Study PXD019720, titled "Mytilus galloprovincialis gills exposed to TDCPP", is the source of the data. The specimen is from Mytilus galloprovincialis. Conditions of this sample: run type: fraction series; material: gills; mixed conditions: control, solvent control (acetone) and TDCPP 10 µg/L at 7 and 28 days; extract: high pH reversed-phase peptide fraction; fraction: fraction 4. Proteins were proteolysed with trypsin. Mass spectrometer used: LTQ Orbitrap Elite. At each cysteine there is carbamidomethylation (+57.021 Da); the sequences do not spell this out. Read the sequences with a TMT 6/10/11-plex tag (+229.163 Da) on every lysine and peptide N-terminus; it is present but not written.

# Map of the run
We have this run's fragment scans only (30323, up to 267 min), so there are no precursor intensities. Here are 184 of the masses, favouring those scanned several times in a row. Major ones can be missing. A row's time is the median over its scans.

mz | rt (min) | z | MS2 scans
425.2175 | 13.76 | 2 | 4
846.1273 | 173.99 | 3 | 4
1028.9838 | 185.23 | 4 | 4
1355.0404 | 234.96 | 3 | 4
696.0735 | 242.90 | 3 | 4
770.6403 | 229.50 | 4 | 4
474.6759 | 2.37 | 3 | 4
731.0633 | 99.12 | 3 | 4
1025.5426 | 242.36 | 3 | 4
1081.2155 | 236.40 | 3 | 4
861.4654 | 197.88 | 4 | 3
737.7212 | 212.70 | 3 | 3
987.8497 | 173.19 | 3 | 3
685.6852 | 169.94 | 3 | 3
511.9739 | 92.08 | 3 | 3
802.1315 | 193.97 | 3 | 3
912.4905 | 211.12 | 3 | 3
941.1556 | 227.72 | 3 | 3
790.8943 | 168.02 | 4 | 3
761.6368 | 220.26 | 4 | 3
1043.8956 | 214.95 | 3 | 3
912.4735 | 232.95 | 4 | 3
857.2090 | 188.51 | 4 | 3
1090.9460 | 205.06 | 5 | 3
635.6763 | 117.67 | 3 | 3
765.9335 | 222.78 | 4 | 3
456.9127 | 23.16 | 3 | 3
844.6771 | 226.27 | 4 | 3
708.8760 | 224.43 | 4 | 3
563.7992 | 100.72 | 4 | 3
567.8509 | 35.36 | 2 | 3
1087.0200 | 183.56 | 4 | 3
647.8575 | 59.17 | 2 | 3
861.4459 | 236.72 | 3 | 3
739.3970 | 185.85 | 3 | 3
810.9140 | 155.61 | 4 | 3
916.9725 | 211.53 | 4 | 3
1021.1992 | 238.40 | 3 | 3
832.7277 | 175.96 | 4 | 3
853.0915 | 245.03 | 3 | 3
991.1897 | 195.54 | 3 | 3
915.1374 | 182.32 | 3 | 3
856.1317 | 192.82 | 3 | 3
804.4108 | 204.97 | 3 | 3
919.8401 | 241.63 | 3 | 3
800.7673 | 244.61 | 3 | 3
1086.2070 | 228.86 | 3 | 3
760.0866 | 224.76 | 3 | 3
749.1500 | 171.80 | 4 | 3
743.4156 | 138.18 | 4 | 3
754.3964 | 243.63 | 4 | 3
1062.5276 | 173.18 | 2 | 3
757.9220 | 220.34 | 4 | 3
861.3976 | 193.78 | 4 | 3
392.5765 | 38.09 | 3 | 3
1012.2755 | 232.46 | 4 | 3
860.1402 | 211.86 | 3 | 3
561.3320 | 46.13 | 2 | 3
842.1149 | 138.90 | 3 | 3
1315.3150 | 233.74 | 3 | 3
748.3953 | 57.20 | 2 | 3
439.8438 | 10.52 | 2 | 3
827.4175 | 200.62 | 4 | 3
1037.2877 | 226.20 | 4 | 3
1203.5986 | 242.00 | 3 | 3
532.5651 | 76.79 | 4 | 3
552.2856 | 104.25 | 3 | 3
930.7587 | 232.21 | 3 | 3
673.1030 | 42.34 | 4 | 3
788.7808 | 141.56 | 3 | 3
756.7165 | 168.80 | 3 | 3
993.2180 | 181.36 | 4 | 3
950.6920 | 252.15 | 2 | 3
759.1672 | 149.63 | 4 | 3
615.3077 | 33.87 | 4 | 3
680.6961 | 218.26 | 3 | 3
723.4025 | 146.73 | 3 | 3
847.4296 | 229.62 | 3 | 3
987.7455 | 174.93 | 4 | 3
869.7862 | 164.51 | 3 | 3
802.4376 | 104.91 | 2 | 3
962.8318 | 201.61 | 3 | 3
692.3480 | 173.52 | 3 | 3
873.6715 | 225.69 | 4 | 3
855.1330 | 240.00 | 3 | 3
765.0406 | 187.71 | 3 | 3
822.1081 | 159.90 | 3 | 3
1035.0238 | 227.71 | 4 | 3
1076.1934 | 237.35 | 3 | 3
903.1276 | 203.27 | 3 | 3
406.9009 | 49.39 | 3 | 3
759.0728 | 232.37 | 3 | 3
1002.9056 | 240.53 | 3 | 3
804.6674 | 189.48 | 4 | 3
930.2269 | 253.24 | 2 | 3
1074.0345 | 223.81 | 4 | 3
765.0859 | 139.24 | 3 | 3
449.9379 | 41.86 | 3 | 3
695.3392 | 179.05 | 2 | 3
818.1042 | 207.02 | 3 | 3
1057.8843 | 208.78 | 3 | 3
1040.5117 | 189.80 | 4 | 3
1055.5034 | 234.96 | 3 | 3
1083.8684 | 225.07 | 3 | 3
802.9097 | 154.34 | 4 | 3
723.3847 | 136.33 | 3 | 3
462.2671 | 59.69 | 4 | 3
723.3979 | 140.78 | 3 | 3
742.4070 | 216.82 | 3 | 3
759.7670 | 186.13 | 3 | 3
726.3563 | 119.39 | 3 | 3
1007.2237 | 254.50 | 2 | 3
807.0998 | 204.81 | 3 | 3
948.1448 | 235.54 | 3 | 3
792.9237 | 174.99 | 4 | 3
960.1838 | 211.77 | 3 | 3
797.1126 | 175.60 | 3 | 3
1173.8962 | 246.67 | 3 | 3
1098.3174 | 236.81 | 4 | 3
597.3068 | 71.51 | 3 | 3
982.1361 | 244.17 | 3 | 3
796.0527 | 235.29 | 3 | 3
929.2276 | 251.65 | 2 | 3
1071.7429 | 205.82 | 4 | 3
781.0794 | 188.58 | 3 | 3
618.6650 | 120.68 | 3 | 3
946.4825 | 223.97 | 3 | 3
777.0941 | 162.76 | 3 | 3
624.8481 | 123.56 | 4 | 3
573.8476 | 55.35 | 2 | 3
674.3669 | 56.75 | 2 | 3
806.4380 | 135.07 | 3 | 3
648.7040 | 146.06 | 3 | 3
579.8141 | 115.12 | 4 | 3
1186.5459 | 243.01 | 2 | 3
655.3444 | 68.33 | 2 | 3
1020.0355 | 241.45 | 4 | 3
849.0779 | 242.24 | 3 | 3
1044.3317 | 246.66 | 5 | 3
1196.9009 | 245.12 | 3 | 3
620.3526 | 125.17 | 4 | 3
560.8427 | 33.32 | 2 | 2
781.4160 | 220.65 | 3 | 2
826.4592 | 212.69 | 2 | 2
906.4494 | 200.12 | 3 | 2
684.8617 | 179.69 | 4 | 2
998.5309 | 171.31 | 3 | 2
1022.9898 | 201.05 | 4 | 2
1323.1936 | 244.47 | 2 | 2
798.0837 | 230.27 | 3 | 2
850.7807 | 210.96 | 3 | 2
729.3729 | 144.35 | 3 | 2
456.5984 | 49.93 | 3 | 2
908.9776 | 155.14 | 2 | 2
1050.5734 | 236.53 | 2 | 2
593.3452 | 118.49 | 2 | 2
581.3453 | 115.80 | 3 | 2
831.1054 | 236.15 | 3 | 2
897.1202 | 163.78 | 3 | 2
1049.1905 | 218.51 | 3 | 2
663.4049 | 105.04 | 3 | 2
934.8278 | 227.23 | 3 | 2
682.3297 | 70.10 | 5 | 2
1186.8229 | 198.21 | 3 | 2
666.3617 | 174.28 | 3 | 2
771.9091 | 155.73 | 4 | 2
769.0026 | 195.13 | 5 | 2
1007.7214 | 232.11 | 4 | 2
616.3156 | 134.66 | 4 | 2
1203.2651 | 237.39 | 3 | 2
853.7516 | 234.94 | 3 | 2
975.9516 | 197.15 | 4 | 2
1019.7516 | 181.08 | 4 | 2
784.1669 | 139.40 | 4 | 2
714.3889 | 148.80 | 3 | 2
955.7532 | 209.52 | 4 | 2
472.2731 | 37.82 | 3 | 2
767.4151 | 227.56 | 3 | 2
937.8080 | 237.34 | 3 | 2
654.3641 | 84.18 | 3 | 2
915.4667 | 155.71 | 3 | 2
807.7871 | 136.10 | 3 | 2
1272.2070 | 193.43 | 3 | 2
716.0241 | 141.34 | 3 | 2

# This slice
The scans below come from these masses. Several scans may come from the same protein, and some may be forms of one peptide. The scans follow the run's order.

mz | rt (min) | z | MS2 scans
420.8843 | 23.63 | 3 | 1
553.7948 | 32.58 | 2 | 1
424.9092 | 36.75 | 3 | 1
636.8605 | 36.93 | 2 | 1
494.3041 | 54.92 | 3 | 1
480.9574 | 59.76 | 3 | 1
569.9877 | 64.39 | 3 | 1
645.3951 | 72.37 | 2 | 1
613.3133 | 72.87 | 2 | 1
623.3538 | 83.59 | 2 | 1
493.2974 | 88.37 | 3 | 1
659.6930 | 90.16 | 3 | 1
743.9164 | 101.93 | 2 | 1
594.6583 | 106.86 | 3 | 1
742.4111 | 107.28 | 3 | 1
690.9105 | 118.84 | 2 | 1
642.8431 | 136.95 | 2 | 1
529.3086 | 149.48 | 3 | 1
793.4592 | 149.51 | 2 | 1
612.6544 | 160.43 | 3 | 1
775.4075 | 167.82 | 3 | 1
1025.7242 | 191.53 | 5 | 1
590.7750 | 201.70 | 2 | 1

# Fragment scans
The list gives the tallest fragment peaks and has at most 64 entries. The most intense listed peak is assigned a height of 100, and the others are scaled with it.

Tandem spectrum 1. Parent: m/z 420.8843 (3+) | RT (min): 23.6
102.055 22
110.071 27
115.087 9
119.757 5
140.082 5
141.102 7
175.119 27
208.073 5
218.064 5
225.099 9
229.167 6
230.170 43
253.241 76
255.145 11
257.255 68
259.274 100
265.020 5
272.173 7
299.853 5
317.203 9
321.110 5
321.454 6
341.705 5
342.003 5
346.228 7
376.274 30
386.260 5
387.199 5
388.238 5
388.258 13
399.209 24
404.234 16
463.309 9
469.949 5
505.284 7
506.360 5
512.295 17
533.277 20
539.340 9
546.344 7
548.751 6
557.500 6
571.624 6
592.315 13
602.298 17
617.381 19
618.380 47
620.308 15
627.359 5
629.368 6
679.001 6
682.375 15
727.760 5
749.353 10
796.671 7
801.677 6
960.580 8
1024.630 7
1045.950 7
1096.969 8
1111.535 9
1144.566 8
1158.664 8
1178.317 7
Peptide call: SSESELSHR
Confidence: secure, 99%
Assignments:
| m/z | ion |
|---|---|
| 102.055 | E immonium |
| 110.071 | H immonium |
| 175.119 | y1 |
| 230.170 | cleaved tag |
| 317.203 | b1 |
| 399.209 | y3 |
| 404.234 | b2 |
| 505.284 | a3 |
| 512.295 | y4 |
| 533.277 | b3 |
| 592.315 | a4 |
| 602.298 | b4-H2O |
| 620.308 | b4 |
| 749.353 | b5 |

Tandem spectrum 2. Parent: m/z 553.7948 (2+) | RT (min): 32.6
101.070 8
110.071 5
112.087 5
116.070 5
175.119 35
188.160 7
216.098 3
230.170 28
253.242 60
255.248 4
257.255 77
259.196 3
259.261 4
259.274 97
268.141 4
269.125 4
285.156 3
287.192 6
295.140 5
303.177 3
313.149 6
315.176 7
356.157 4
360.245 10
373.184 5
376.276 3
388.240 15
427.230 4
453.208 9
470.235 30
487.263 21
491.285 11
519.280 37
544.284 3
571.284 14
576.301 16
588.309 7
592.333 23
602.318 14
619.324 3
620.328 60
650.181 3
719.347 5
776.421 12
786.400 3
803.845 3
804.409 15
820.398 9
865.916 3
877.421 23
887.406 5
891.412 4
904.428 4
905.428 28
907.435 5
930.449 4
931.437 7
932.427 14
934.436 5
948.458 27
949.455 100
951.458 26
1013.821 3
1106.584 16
Peptide call: GTMTPSQR
Confidence: secure, 99%
Assignments:
| m/z | ion |
|---|---|
| 101.070 | Q immonium |
| 112.087 | R-NH3 immonium |
| 175.119 | y1 |
| 230.170 | cleaved tag |
| 259.196 | a1 |
| 287.192 | b1 |
| 295.140 | internal PSQ-H2O |
| 303.177 | y2 |
| 313.149 | internal PSQ |
| 360.245 | a2 |
| 373.184 | y3-NH3 |
| 388.240 | b2 |
| 470.235 | y4-NH3 |
| 487.263 | y4 |
| 491.285 | a3 |
| 519.280 | b3 |
| 571.284 | y5-NH3 |
| 588.309 | y5 |
| 592.333 | a4 |
| 602.318 | b4-H2O |
| 620.328 | b4 |
| 719.347 | y6 |
| 776.421 | a6 |
| 786.400 | b6-H2O |
| 804.409 | b6 |
| 820.398 | y7 |
| 1106.584 | precursor |

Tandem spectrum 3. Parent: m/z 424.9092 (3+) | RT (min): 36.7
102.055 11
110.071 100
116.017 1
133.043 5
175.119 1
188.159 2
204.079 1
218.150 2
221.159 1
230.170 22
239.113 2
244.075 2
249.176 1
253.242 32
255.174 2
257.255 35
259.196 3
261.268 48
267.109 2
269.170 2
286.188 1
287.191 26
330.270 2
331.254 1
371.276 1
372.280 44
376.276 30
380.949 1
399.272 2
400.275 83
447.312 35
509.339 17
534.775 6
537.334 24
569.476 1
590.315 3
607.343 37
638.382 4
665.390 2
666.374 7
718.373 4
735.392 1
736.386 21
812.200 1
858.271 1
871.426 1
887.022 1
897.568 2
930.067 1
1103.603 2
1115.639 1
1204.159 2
Peptide call: GLHECAK
Confidence: secure, 99%
Assignments:
| m/z | ion |
|---|---|
| 102.055 | E immonium |
| 110.071 | H immonium |
| 133.043 | C(cam) immonium |
| 230.170 | cleaved tag |
| 239.113 | internal HE-CO |
| 259.196 | a1 |
| 267.109 | internal HE |
| 269.170 | b3 2+ |
| 287.191 | b1 |
| 372.280 | a2 |
| 376.276 | y1 |
| 400.275 | b2 |
| 447.312 | y2 |
| 509.339 | a3 |
| 537.334 | b3 |
| 590.315 | y3-NH3 |
| 607.343 | y3 |
| 638.382 | a4 |
| 666.374 | b4 |
| 718.373 | y4-H2O |
| 736.386 | y4 |

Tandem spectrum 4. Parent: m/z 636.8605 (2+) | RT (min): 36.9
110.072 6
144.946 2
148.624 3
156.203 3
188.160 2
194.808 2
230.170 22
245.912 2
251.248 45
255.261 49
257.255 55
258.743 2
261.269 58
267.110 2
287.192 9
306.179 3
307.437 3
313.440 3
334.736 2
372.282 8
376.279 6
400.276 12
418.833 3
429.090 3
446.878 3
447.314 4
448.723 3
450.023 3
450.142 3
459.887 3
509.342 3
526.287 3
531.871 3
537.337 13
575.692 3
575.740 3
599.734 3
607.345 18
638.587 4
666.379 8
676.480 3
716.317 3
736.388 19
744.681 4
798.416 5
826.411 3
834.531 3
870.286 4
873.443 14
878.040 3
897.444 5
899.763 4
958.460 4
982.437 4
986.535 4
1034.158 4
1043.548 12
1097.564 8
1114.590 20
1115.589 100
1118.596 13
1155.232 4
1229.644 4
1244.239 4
Same neutral mass as scan 3, at another charge and at about the same time. The peaks in common include scan 3's b1, b2, b3, b4, y1, y2, y3 and y4.
Peptide call: GLHECAK
Confidence: secure, 99%
Assignments:
| m/z | ion |
|---|---|
| 110.072 | H immonium |
| 230.170 | cleaved tag |
| 287.192 | b1 |
| 372.282 | a2 |
| 376.279 | y1 |
| 400.276 | b2 |
| 447.314 | y2 |
| 509.342 | a3 |
| 537.337 | b3 |
| 607.345 | y3 |
| 666.379 | b4 |
| 736.388 | y4 |
| 798.416 | a5 |
| 826.411 | b5 |
| 873.443 | y5 |
| 897.444 | b6 |
| 986.535 | y6 |

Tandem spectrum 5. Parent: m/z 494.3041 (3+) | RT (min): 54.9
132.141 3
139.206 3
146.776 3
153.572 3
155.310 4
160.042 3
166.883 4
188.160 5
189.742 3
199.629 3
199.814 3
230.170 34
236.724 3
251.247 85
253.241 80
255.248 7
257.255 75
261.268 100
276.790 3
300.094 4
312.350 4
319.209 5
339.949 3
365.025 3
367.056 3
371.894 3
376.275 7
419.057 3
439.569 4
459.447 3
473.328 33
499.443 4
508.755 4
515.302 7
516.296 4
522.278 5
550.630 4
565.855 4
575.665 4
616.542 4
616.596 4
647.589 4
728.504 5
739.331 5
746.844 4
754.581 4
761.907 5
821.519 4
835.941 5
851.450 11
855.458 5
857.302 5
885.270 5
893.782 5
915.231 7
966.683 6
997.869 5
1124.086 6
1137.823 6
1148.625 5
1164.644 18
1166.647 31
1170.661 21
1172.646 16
Peptide call: no peptide assigned

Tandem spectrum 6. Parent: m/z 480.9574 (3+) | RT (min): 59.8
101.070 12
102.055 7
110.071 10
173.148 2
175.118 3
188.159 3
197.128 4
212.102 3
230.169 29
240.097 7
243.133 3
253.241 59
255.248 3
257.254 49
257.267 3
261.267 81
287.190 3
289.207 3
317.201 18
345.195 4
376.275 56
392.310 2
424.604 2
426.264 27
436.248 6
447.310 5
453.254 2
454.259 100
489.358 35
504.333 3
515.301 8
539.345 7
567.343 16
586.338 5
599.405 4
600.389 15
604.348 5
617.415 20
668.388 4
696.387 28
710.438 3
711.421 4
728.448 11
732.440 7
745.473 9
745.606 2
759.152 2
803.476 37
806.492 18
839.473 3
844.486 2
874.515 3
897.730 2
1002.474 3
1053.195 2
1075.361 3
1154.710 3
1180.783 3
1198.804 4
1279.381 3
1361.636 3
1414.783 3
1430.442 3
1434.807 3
Peptide call: SHLEQQLK
Confidence: secure, 99%
Assignments:
| m/z | ion |
|---|---|
| 101.070 | Q immonium |
| 102.055 | E immonium |
| 110.071 | H immonium |
| 230.169 | cleaved tag |
| 243.133 | internal LE |
| 289.207 | a1 |
| 317.201 | b1 |
| 376.275 | y1 |
| 426.264 | a2 |
| 436.248 | b2-H2O |
| 454.259 | b2 |
| 489.358 | y2 |
| 539.345 | a3 |
| 567.343 | b3 |
| 599.405 | y3-H2O |
| 600.389 | y3-NH3 |
| 617.415 | y3 |
| 668.388 | a4 |
| 696.387 | b4 |
| 728.448 | y4-NH3 |
| 745.473 | y4 |
| 874.515 | y5 |

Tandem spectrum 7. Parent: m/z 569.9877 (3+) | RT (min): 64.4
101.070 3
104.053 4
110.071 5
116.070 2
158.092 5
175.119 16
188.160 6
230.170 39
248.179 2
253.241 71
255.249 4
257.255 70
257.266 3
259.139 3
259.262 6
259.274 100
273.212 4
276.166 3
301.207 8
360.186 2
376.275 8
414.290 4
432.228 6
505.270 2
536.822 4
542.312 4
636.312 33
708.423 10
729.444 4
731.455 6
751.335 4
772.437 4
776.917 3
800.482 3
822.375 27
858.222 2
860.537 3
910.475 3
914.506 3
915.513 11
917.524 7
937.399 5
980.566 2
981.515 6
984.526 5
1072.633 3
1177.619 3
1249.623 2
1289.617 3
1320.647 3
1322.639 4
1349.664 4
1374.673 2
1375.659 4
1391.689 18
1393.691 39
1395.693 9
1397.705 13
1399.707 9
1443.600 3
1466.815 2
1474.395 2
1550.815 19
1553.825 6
Peptide call: AIKDADMQTTR
Confidence: secure, 99%
Assignments:
| m/z | ion |
|---|---|
| 101.070 | Q immonium |
| 104.053 | M immonium |
| 158.092 | y1-NH3 |
| 175.119 | y1 |
| 230.170 | cleaved tag |
| 259.139 | y2-NH3 |
| 273.212 | a1 |
| 276.166 | y2 |
| 301.207 | b1 |
| 360.186 | y3-NH3 |
| 414.290 | b2 |
| 505.270 | y4 |
| 536.822 | b6 2+ |
| 636.312 | y5 |
| 751.335 | y6 |
| 822.375 | y7 |
| 937.399 | y8 |
| 1072.633 | b6 |

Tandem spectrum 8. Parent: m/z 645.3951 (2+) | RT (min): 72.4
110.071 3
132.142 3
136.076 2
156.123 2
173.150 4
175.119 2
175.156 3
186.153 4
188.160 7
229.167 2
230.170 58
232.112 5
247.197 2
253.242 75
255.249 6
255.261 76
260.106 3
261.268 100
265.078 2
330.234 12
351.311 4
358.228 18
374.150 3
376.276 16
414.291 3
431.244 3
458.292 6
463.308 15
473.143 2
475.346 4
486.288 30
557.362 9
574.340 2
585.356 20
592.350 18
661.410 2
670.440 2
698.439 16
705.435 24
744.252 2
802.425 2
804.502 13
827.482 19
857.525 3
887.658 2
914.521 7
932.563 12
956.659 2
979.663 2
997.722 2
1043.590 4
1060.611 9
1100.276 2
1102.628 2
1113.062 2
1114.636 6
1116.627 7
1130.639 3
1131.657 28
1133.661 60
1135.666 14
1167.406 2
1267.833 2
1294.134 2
Peptide call: QQVLESK
Confidence: secure, 99%
Assignments:
| m/z | ion |
|---|---|
| 230.170 | cleaved tag |
| 330.234 | a1 |
| 358.228 | b1 |
| 376.276 | y1 |
| 458.292 | a2 |
| 463.308 | y2 |
| 486.288 | b2 |
| 557.362 | a3 |
| 574.340 | y3-H2O |
| 585.356 | b3 |
| 592.350 | y3 |
| 698.439 | b4 |
| 705.435 | y4 |
| 804.502 | y5 |
| 827.482 | b5 |
| 914.521 | b6 |
| 932.563 | y6 |

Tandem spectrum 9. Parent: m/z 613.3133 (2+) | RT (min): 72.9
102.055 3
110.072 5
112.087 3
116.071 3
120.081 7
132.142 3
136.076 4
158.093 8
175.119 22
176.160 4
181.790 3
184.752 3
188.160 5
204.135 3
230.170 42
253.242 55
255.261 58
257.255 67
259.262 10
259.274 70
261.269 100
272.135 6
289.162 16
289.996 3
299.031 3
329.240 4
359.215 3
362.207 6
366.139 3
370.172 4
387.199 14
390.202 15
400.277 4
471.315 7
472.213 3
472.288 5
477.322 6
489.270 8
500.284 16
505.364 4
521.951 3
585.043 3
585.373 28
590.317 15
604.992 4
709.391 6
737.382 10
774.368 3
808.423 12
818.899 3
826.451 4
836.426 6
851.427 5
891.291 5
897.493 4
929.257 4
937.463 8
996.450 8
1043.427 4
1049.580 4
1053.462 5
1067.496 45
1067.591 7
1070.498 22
Peptide call: CVTFAENR
Confidence: probable, 95%
Assignments:
| m/z | ion |
|---|---|
| 102.055 | E immonium |
| 112.087 | R-NH3 immonium |
| 120.081 | F immonium |
| 158.093 | y1-NH3 |
| 175.119 | y1 |
| 230.170 | cleaved tag |
| 272.135 | y2-NH3 |
| 289.162 | y2 |
| 362.207 | a1 |
| 390.202 | b1 |
| 472.213 | y4-NH3 |
| 489.270 | b2 |
| 590.317 | b3 |
| 709.391 | a4 |
| 737.382 | b4 |
| 808.423 | b5 |
| 836.426 | y7 |
| 937.463 | b6 |

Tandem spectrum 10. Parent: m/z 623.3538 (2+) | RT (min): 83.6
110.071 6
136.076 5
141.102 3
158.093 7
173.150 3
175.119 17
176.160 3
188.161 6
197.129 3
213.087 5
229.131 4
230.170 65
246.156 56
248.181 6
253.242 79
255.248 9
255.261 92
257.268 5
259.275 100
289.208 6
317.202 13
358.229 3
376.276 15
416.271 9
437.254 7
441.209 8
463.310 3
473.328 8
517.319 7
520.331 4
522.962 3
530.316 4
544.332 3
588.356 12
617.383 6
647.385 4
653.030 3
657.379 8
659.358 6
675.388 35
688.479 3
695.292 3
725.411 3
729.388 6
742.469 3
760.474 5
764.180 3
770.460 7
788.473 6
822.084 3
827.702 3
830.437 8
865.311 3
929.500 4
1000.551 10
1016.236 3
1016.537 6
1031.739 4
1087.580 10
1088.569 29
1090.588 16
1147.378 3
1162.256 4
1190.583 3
Peptide call: SVTASLPDAR
Confidence: secure, 99%
Assignments:
| m/z | ion |
|---|---|
| 158.093 | y1-NH3 |
| 175.119 | y1 |
| 229.131 | y2-NH3 |
| 230.170 | cleaved tag |
| 246.156 | y2 |
| 289.208 | a1 |
| 317.202 | b1 |
| 416.271 | b2 |
| 441.209 | y4-NH3 |
| 517.319 | b3 |
| 588.356 | b4 |
| 657.379 | b5-H2O |
| 675.388 | b5 |
| 729.388 | y7 |
| 760.474 | a6 |
| 770.460 | b6-H2O |
| 788.473 | b6 |
| 830.437 | y8 |
| 929.500 | y9 |
| 1000.551 | b8 |

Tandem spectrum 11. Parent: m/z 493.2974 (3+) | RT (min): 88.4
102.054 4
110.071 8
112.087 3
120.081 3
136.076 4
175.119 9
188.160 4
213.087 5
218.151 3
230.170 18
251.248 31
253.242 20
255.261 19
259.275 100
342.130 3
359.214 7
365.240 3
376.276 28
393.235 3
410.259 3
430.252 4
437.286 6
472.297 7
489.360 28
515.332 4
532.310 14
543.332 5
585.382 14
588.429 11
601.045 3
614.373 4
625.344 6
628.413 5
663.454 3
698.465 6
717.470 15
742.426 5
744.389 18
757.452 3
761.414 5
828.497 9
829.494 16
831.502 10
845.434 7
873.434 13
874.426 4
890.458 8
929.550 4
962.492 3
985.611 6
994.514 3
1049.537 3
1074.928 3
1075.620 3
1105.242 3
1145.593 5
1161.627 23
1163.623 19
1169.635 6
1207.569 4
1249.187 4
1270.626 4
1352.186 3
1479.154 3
Peptide call: YRPDEVLK
Confidence: secure, 99%
Assignments:
| m/z | ion |
|---|---|
| 102.054 | E immonium |
| 112.087 | R-NH3 immonium |
| 136.076 | Y immonium |
| 230.170 | cleaved tag |
| 342.130 | internal PDE |
| 365.240 | a1 |
| 376.276 | y1 |
| 393.235 | b1 |
| 489.360 | y2 |
| 532.310 | b2-NH3 |
| 543.332 | y7 2+ |
| 588.429 | y3 |
| 717.470 | y4 |
| 744.389 | b4-NH3 |
| 761.414 | b4 |
| 873.434 | b5-NH3 |
| 890.458 | b5 |
| 929.550 | y6 |

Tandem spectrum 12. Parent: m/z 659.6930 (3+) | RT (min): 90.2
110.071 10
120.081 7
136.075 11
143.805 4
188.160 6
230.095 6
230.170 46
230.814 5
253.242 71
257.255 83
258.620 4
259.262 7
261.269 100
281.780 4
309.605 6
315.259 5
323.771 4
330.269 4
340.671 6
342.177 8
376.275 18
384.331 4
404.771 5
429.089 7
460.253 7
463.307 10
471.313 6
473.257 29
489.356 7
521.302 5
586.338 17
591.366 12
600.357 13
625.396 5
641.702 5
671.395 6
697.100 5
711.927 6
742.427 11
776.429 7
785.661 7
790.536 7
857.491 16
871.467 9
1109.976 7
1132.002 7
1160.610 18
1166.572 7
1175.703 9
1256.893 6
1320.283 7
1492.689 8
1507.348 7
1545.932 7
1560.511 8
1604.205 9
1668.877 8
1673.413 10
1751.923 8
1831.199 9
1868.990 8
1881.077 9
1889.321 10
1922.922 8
Peptide call: LQEAAENSNSIQSK
Confidence: probable, 90%
Assignments:
| m/z | ion |
|---|---|
| 230.170 | cleaved tag |
| 315.259 | a1 |
| 376.275 | y1 |
| 463.307 | y2 |
| 471.313 | b2 |
| 591.366 | y3 |
| 600.357 | b3 |
| 671.395 | b4 |
| 742.427 | b5 |
| 871.467 | b6 |

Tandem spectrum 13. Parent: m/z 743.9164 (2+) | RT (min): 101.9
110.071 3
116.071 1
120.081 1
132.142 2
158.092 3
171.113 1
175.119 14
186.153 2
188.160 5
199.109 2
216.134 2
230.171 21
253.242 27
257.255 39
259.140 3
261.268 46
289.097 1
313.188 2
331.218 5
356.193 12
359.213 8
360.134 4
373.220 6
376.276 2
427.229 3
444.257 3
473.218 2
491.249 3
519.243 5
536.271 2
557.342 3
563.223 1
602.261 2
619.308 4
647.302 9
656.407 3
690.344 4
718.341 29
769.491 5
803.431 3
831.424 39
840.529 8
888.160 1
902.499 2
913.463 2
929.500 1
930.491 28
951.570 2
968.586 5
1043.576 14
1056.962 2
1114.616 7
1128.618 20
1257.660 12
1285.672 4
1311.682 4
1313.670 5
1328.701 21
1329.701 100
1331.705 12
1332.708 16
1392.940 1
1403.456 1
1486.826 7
Peptide call: ECQALVLAPTR
Confidence: secure, 99%
Assignments:
| m/z | ion |
|---|---|
| 158.092 | y1-NH3 |
| 175.119 | y1 |
| 230.171 | cleaved tag |
| 259.140 | y2-NH3 |
| 313.188 | internal QAL |
| 331.218 | a1 |
| 356.193 | y3-NH3 |
| 359.213 | b1 |
| 360.134 | internal CQA |
| 373.220 | y3 |
| 427.229 | y4-NH3 |
| 444.257 | y4 |
| 473.218 | internal CQAL |
| 491.249 | a2 |
| 519.243 | b2 |
| 557.342 | y5 |
| 619.308 | a3 |
| 647.302 | b3 |
| 656.407 | y6 |
| 690.344 | a4 |
| 718.341 | b4 |
| 769.491 | y7 |
| 803.431 | a5 |
| 831.424 | b5 |
| 840.529 | y8 |
| 902.499 | a6 |
| 913.463 | b6-NH3 |
| 930.491 | b6 |
| 951.570 | y9-NH3 |
| 968.586 | y9 |
| 1043.576 | b7 |
| 1114.616 | b8 |
| 1128.618 | y10 |
| 1486.826 | precursor |

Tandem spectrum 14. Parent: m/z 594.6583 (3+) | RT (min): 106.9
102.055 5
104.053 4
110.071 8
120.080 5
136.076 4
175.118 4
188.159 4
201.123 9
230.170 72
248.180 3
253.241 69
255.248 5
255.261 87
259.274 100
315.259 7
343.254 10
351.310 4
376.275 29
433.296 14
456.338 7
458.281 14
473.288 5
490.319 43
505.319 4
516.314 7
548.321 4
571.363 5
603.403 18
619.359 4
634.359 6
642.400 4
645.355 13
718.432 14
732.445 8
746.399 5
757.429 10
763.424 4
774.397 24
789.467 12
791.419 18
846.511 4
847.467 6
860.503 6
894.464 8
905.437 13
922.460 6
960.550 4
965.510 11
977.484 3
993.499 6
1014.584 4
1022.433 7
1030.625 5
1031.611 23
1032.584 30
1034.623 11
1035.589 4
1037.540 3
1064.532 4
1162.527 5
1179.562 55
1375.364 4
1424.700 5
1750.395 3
Peptide call: RFEEMAADINK
Confidence: secure, 99%
Assignments:
| m/z | ion |
|---|---|
| 102.055 | E immonium |
| 104.053 | M immonium |
| 120.080 | F immonium |
| 230.170 | cleaved tag |
| 376.275 | y1 |
| 473.288 | y2-NH3 |
| 490.319 | y2 |
| 516.314 | b2-NH3 |
| 603.403 | y3 |
| 645.355 | b3-NH3 |
| 718.432 | y4 |
| 763.424 | a4 |
| 774.397 | b4-NH3 |
| 789.467 | y5 |
| 791.419 | b4 |
| 860.503 | y6 |
| 894.464 | a5 |
| 905.437 | b5-NH3 |
| 922.460 | b5 |
| 965.510 | a6 |
| 993.499 | b6 |
| 1064.532 | b7 |
| 1162.527 | b8-NH3 |
| 1179.562 | b8 |

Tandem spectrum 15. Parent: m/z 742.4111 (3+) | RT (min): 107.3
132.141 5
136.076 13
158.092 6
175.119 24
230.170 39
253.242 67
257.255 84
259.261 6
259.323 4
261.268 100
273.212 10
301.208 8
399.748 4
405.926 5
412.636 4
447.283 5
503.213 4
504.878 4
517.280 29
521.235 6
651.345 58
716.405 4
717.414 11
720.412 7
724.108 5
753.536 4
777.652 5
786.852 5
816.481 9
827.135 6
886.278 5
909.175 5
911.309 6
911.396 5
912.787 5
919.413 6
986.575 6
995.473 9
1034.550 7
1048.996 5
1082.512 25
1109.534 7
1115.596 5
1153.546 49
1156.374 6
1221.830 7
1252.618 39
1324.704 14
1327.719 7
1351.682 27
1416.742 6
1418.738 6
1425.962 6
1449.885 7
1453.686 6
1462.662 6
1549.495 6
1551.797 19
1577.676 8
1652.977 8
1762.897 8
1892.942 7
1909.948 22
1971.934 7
Peptide call: ATDKVVASTQDIYAER
Confidence: secure, 99%
Assignments:
| m/z | ion |
|---|---|
| 136.076 | Y immonium |
| 158.092 | y1-NH3 |
| 175.119 | y1 |
| 230.170 | cleaved tag |
| 273.212 | a1 |
| 301.208 | b1 |
| 517.280 | b3 |
| 521.235 | y4-NH3 |
| 651.345 | y5 |
| 995.473 | y8 |
| 1082.512 | y9 |
| 1153.546 | y10 |
| 1252.618 | y11 |
| 1351.682 | y12 |

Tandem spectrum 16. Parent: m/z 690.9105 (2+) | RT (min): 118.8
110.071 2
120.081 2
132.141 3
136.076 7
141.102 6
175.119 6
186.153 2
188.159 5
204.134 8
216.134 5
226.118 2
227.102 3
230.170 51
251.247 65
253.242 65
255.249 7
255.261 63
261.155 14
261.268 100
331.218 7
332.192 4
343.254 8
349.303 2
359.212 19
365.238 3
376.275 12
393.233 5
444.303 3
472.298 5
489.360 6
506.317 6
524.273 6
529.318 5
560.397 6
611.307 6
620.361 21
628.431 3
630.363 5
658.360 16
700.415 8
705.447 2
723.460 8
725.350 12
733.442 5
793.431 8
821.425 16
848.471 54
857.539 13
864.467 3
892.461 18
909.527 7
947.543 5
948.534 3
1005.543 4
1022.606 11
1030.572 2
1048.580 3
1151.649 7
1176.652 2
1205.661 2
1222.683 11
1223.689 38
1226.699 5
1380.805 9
Peptide call: ELGEYALK
Confidence: secure, 99%
Assignments:
| m/z | ion |
|---|---|
| 136.076 | Y immonium |
| 230.170 | cleaved tag |
| 331.218 | a1 |
| 359.212 | b1 |
| 376.275 | y1 |
| 444.303 | a2 |
| 472.298 | b2 |
| 489.360 | y2 |
| 529.318 | b3 |
| 560.397 | y3 |
| 630.363 | a4 |
| 658.360 | b4 |
| 705.447 | y4-H2O |
| 723.460 | y4 |
| 793.431 | a5 |
| 821.425 | b5 |
| 864.467 | a6 |
| 892.461 | b6 |
| 909.527 | y6 |
| 1005.543 | b7 |
| 1022.606 | y7 |
| 1380.805 | precursor |

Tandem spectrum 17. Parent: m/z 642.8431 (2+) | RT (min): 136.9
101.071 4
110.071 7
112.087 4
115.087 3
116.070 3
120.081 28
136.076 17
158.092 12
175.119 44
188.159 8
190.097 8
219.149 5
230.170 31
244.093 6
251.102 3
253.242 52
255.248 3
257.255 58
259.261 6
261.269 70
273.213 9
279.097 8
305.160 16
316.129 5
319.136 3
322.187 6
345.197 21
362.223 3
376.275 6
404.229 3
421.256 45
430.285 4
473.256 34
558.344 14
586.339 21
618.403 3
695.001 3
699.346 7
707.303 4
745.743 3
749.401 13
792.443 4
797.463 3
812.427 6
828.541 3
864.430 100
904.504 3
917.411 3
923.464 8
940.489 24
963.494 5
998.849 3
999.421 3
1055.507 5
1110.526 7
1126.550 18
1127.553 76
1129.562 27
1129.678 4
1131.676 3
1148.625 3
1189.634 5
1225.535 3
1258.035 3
Peptide call: DQIYDVFR
Confidence: secure, 99%
Assignments:
| m/z | ion |
|---|---|
| 101.071 | Q immonium |
| 112.087 | R-NH3 immonium |
| 120.081 | F immonium |
| 136.076 | Y immonium |
| 158.092 | y1-NH3 |
| 175.119 | y1 |
| 230.170 | cleaved tag |
| 251.102 | internal YD-CO |
| 279.097 | internal YD |
| 305.160 | y2-NH3 |
| 322.187 | y2 |
| 345.197 | b1 |
| 404.229 | y3-NH3 |
| 421.256 | y3 |
| 473.256 | b2 |
| 558.344 | a3 |
| 586.339 | b3 |
| 699.346 | y5 |
| 749.401 | b4 |
| 812.427 | y6 |
| 864.430 | b5 |
| 923.464 | y7-NH3 |
| 940.489 | y7 |
| 963.494 | b6 |

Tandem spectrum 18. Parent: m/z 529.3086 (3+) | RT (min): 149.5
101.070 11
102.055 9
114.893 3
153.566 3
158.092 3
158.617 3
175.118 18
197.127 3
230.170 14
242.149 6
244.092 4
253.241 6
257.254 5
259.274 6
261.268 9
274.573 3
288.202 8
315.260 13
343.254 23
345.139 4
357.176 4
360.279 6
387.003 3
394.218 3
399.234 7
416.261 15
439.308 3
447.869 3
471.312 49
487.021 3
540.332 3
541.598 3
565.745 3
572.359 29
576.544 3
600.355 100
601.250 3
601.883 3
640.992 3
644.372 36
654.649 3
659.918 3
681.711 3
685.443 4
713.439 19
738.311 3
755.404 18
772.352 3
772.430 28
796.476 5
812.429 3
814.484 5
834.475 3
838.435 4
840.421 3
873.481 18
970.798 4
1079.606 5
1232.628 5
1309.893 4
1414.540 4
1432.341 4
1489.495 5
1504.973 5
Peptide call: IQELTQDIQIR
Confidence: secure, 99%
Assignments:
| m/z | ion |
|---|---|
| 101.070 | Q immonium |
| 102.055 | E immonium |
| 158.092 | y1-NH3 |
| 175.118 | y1 |
| 230.170 | cleaved tag |
| 242.149 | internal IQ |
| 244.092 | internal QD |
| 288.202 | y2 |
| 315.260 | a1 |
| 343.254 | b1 |
| 345.139 | internal TQD |
| 357.176 | internal QDI |
| 399.234 | y3-NH3 |
| 416.261 | y3 |
| 471.312 | b2 |
| 572.359 | a3 |
| 600.355 | b3 |
| 644.372 | y5 |
| 685.443 | a4 |
| 713.439 | b4 |
| 755.404 | y6-NH3 |
| 772.430 | y6 |
| 796.476 | b5-H2O |
| 814.484 | b5 |
| 873.481 | y7 |

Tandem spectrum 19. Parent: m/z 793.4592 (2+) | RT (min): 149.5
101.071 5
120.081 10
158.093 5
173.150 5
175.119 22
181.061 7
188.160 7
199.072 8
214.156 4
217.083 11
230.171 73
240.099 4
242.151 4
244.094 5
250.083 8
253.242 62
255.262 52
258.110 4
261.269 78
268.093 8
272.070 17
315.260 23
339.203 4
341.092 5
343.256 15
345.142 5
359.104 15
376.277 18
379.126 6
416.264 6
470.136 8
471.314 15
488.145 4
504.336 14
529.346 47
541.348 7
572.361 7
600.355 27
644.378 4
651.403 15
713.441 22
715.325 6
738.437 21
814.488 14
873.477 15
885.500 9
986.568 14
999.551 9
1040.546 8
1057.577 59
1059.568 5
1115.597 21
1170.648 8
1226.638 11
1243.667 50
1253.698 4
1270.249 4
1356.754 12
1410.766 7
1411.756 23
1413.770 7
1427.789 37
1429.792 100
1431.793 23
Same neutral mass as scan 18, in a different charge state and at about the same time. Shared peaks include that scan's b2, b3, b4, b5, y1, y3, y5 and y7.
Peptide call: IQELTQDIQIR
Confidence: secure, 99%
Assignments:
| m/z | ion |
|---|---|
| 101.071 | Q immonium |
| 158.093 | y1-NH3 |
| 175.119 | y1 |
| 230.171 | cleaved tag |
| 315.260 | a1 |
| 343.256 | b1 |
| 345.142 | internal TQD |
| 416.264 | y3 |
| 471.314 | b2 |
| 529.346 | y4 |
| 572.361 | a3 |
| 600.355 | b3 |
| 644.378 | y5 |
| 713.441 | b4 |
| 814.488 | b5 |
| 873.477 | y7 |
| 986.568 | y8 |
| 1040.546 | b7-NH3 |
| 1057.577 | b7 |
| 1115.597 | y9 |
| 1170.648 | b8 |
| 1226.638 | y10-NH3 |
| 1243.667 | y10 |

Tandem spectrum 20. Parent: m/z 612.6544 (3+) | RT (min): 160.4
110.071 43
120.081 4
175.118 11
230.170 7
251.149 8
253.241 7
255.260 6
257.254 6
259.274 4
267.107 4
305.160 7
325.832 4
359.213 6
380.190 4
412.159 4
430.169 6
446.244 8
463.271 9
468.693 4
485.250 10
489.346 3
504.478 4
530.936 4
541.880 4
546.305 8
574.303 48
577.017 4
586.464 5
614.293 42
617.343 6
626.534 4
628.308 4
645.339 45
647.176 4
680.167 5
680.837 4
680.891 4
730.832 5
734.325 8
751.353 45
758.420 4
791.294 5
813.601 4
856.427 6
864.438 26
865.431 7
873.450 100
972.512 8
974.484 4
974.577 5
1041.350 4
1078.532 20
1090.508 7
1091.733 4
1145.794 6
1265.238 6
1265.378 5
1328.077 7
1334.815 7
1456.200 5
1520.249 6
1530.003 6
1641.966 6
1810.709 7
Peptide call: ESQALDVLHEYFR
Confidence: secure, 99%
Assignments:
| m/z | ion |
|---|---|
| 110.071 | H immonium |
| 120.081 | F immonium |
| 175.118 | y1 |
| 230.170 | cleaved tag |
| 251.149 | internal LH |
| 267.107 | internal HE |
| 305.160 | y2-NH3 |
| 359.213 | b1 |
| 380.190 | internal LHE |
| 412.159 | internal HEY-H2O |
| 430.169 | internal HEY |
| 446.244 | b2 |
| 485.250 | y3 |
| 546.305 | a3 |
| 574.303 | b3 |
| 614.293 | y4 |
| 617.343 | a4 |
| 628.308 | b4-NH3 |
| 645.339 | b4 |
| 734.325 | y5-NH3 |
| 751.353 | y5 |
| 758.420 | b5 |
| 856.427 | b6-NH3 |
| 864.438 | y6 |
| 873.450 | b6 |
| 972.512 | b7 |
| 1078.532 | y8 |

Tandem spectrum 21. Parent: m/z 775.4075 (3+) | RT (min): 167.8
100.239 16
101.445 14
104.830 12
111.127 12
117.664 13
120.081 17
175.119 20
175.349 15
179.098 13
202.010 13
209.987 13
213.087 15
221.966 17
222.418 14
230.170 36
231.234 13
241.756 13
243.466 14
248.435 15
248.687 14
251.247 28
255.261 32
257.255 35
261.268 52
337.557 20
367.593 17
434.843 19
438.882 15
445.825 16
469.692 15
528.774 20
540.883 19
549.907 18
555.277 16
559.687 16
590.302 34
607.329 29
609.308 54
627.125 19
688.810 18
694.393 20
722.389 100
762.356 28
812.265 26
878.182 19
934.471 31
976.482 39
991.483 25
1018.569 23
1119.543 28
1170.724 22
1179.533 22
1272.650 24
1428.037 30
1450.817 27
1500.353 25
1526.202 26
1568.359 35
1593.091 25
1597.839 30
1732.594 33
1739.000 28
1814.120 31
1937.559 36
Peptide call: SYELPDGQVITIGDERFR
Confidence: probable, 90%
Assignments:
| m/z | ion |
|---|---|
| 120.081 | F immonium |
| 175.119 | y1 |
| 230.170 | cleaved tag |
| 590.302 | y4-NH3 |
| 607.329 | y4 |
| 609.308 | b3 |
| 694.393 | a4 |
| 722.389 | b4 |
| 762.356 | y6-NH3 |
| 934.471 | b6 |
| 976.482 | y8-NH3 |
| 991.483 | b7 |
| 1119.543 | b8 |

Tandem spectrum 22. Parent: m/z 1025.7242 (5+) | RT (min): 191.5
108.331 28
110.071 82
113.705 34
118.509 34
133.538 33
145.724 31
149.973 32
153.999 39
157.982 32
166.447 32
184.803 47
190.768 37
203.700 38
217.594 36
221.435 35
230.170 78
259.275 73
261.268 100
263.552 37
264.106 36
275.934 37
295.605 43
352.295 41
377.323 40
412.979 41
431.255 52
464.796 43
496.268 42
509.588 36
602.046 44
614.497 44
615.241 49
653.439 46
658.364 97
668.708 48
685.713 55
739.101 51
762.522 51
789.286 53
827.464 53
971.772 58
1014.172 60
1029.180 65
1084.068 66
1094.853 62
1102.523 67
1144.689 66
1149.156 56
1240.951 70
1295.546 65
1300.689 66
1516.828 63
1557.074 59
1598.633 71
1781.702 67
Peptide call: unidentified

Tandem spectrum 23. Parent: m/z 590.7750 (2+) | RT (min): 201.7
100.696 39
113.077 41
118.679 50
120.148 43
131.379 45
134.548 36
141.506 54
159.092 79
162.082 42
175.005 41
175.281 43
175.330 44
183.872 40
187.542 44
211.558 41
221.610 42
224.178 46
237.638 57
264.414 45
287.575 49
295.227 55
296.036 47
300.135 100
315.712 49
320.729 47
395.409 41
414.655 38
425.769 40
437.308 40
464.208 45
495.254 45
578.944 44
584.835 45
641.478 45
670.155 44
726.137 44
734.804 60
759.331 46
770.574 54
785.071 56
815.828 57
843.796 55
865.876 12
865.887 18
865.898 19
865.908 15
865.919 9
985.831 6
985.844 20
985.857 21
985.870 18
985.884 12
Peptide call: no confident match

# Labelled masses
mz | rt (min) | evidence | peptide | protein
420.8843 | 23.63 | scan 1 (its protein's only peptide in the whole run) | SSESELSHR | Sister chromatid cohesion protein PDS5 (A0A8B6EIQ8) (rests on one peptide)
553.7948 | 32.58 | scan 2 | GTMTPSQR | Large ribosomal subunit protein uL1 (A0A8B6CGB4)
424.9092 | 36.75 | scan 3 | GLHECAK | 40S ribosomal protein S12 (A0A8B6D961)
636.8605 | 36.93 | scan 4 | GLHECAK | 40S ribosomal protein S12 (A0A8B6D961)
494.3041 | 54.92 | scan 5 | unassigned | -
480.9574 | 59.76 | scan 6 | SHLEQQLK | Cilia- and flagella-associated protein 58 central coiled coil domain-containing protein (A0A8B6DNA9)
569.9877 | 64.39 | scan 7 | AIKDADMQTTR | Cilia- and flagella-associated protein 58 central coiled coil domain-containing protein (A0A8B6DNA9)
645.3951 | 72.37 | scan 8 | QQVLESK | Cilia- and flagella-associated protein 58 central coiled coil domain-containing protein (A0A8B6DNA9)
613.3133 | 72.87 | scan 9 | CVTFAENR | Omega-crystallin (A0A8B6GTS1)
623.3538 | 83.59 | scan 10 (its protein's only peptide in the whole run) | SVTASLPDAR | Protein transport protein SEC24 (A0A8B6HD39) (rests on one peptide)
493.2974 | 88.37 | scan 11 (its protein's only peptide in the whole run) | YRPDEVLK | Polymerase nucleotidyl transferase domain-containing protein (A0A8B6GSR3) (rests on one peptide)
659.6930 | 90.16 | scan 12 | LQEAAENSNSIQSK | Cilia- and flagella-associated protein 58 central coiled coil domain-containing protein (A0A8B6DNA9)
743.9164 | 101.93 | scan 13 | ECQALVLAPTR | RNA helicase (A0A8B6F7Z1)
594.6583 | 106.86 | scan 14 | RFEEMAADINK | Cilia- and flagella-associated protein 58 central coiled coil domain-containing protein (A0A8B6DNA9)
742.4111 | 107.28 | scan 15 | ATDKVVASTQDIYAER | Coatomer subunit gamma (A0A8B6BSR2)
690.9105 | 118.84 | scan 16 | ELGEYALK | Omega-crystallin (A0A8B6GTS1)
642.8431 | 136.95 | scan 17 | DQIYDVFR | RNA helicase (A0A8B6F7Z1)
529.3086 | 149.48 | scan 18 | IQELTQDIQIR | Cilia- and flagella-associated protein 58 central coiled coil domain-containing protein (A0A8B6DNA9)
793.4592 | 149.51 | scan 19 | IQELTQDIQIR | Cilia- and flagella-associated protein 58 central coiled coil domain-containing protein (A0A8B6DNA9)
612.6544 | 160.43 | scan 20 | ESQALDVLHEYFR | 40S ribosomal protein S12 (A0A8B6D961)
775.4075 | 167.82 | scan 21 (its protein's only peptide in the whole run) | SYELPDGQVITIGDERFR | Actin (A0A8B6E8X9) (rests on one peptide)
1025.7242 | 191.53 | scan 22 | unassigned | -
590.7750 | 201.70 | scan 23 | unassigned | -

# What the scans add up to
- Scans 3, 4 and 20: 2 peptides of 40S ribosomal protein S12 (MGAL_10B089886, A0A8B6D961). These scans cover residues 40-46 and 123-135 of its 138 residues.
- Scans 6, 7, 8, 12, 14, 18 and 19: 6 peptides of Cilia- and flagella-associated protein 58 central coiled coil domain-containing protein (MGAL_10B051439, A0A8B6DNA9). These scans cover residues 173-186, 198-208, 255-262, 271-281, 404-414 and 567-573 of its 876 residues.
- Scans 9 and 16: 2 peptides of Omega-crystallin (MGAL_10B070892, A0A8B6GTS1). These scans cover residues 317-324 and 471-478 of its 495 residues.
- Scans 13 and 17: 2 peptides of RNA helicase (MGAL_10B032389, A0A8B6F7Z1). These scans cover residues 254-264 and 347-354 of its 559 residues.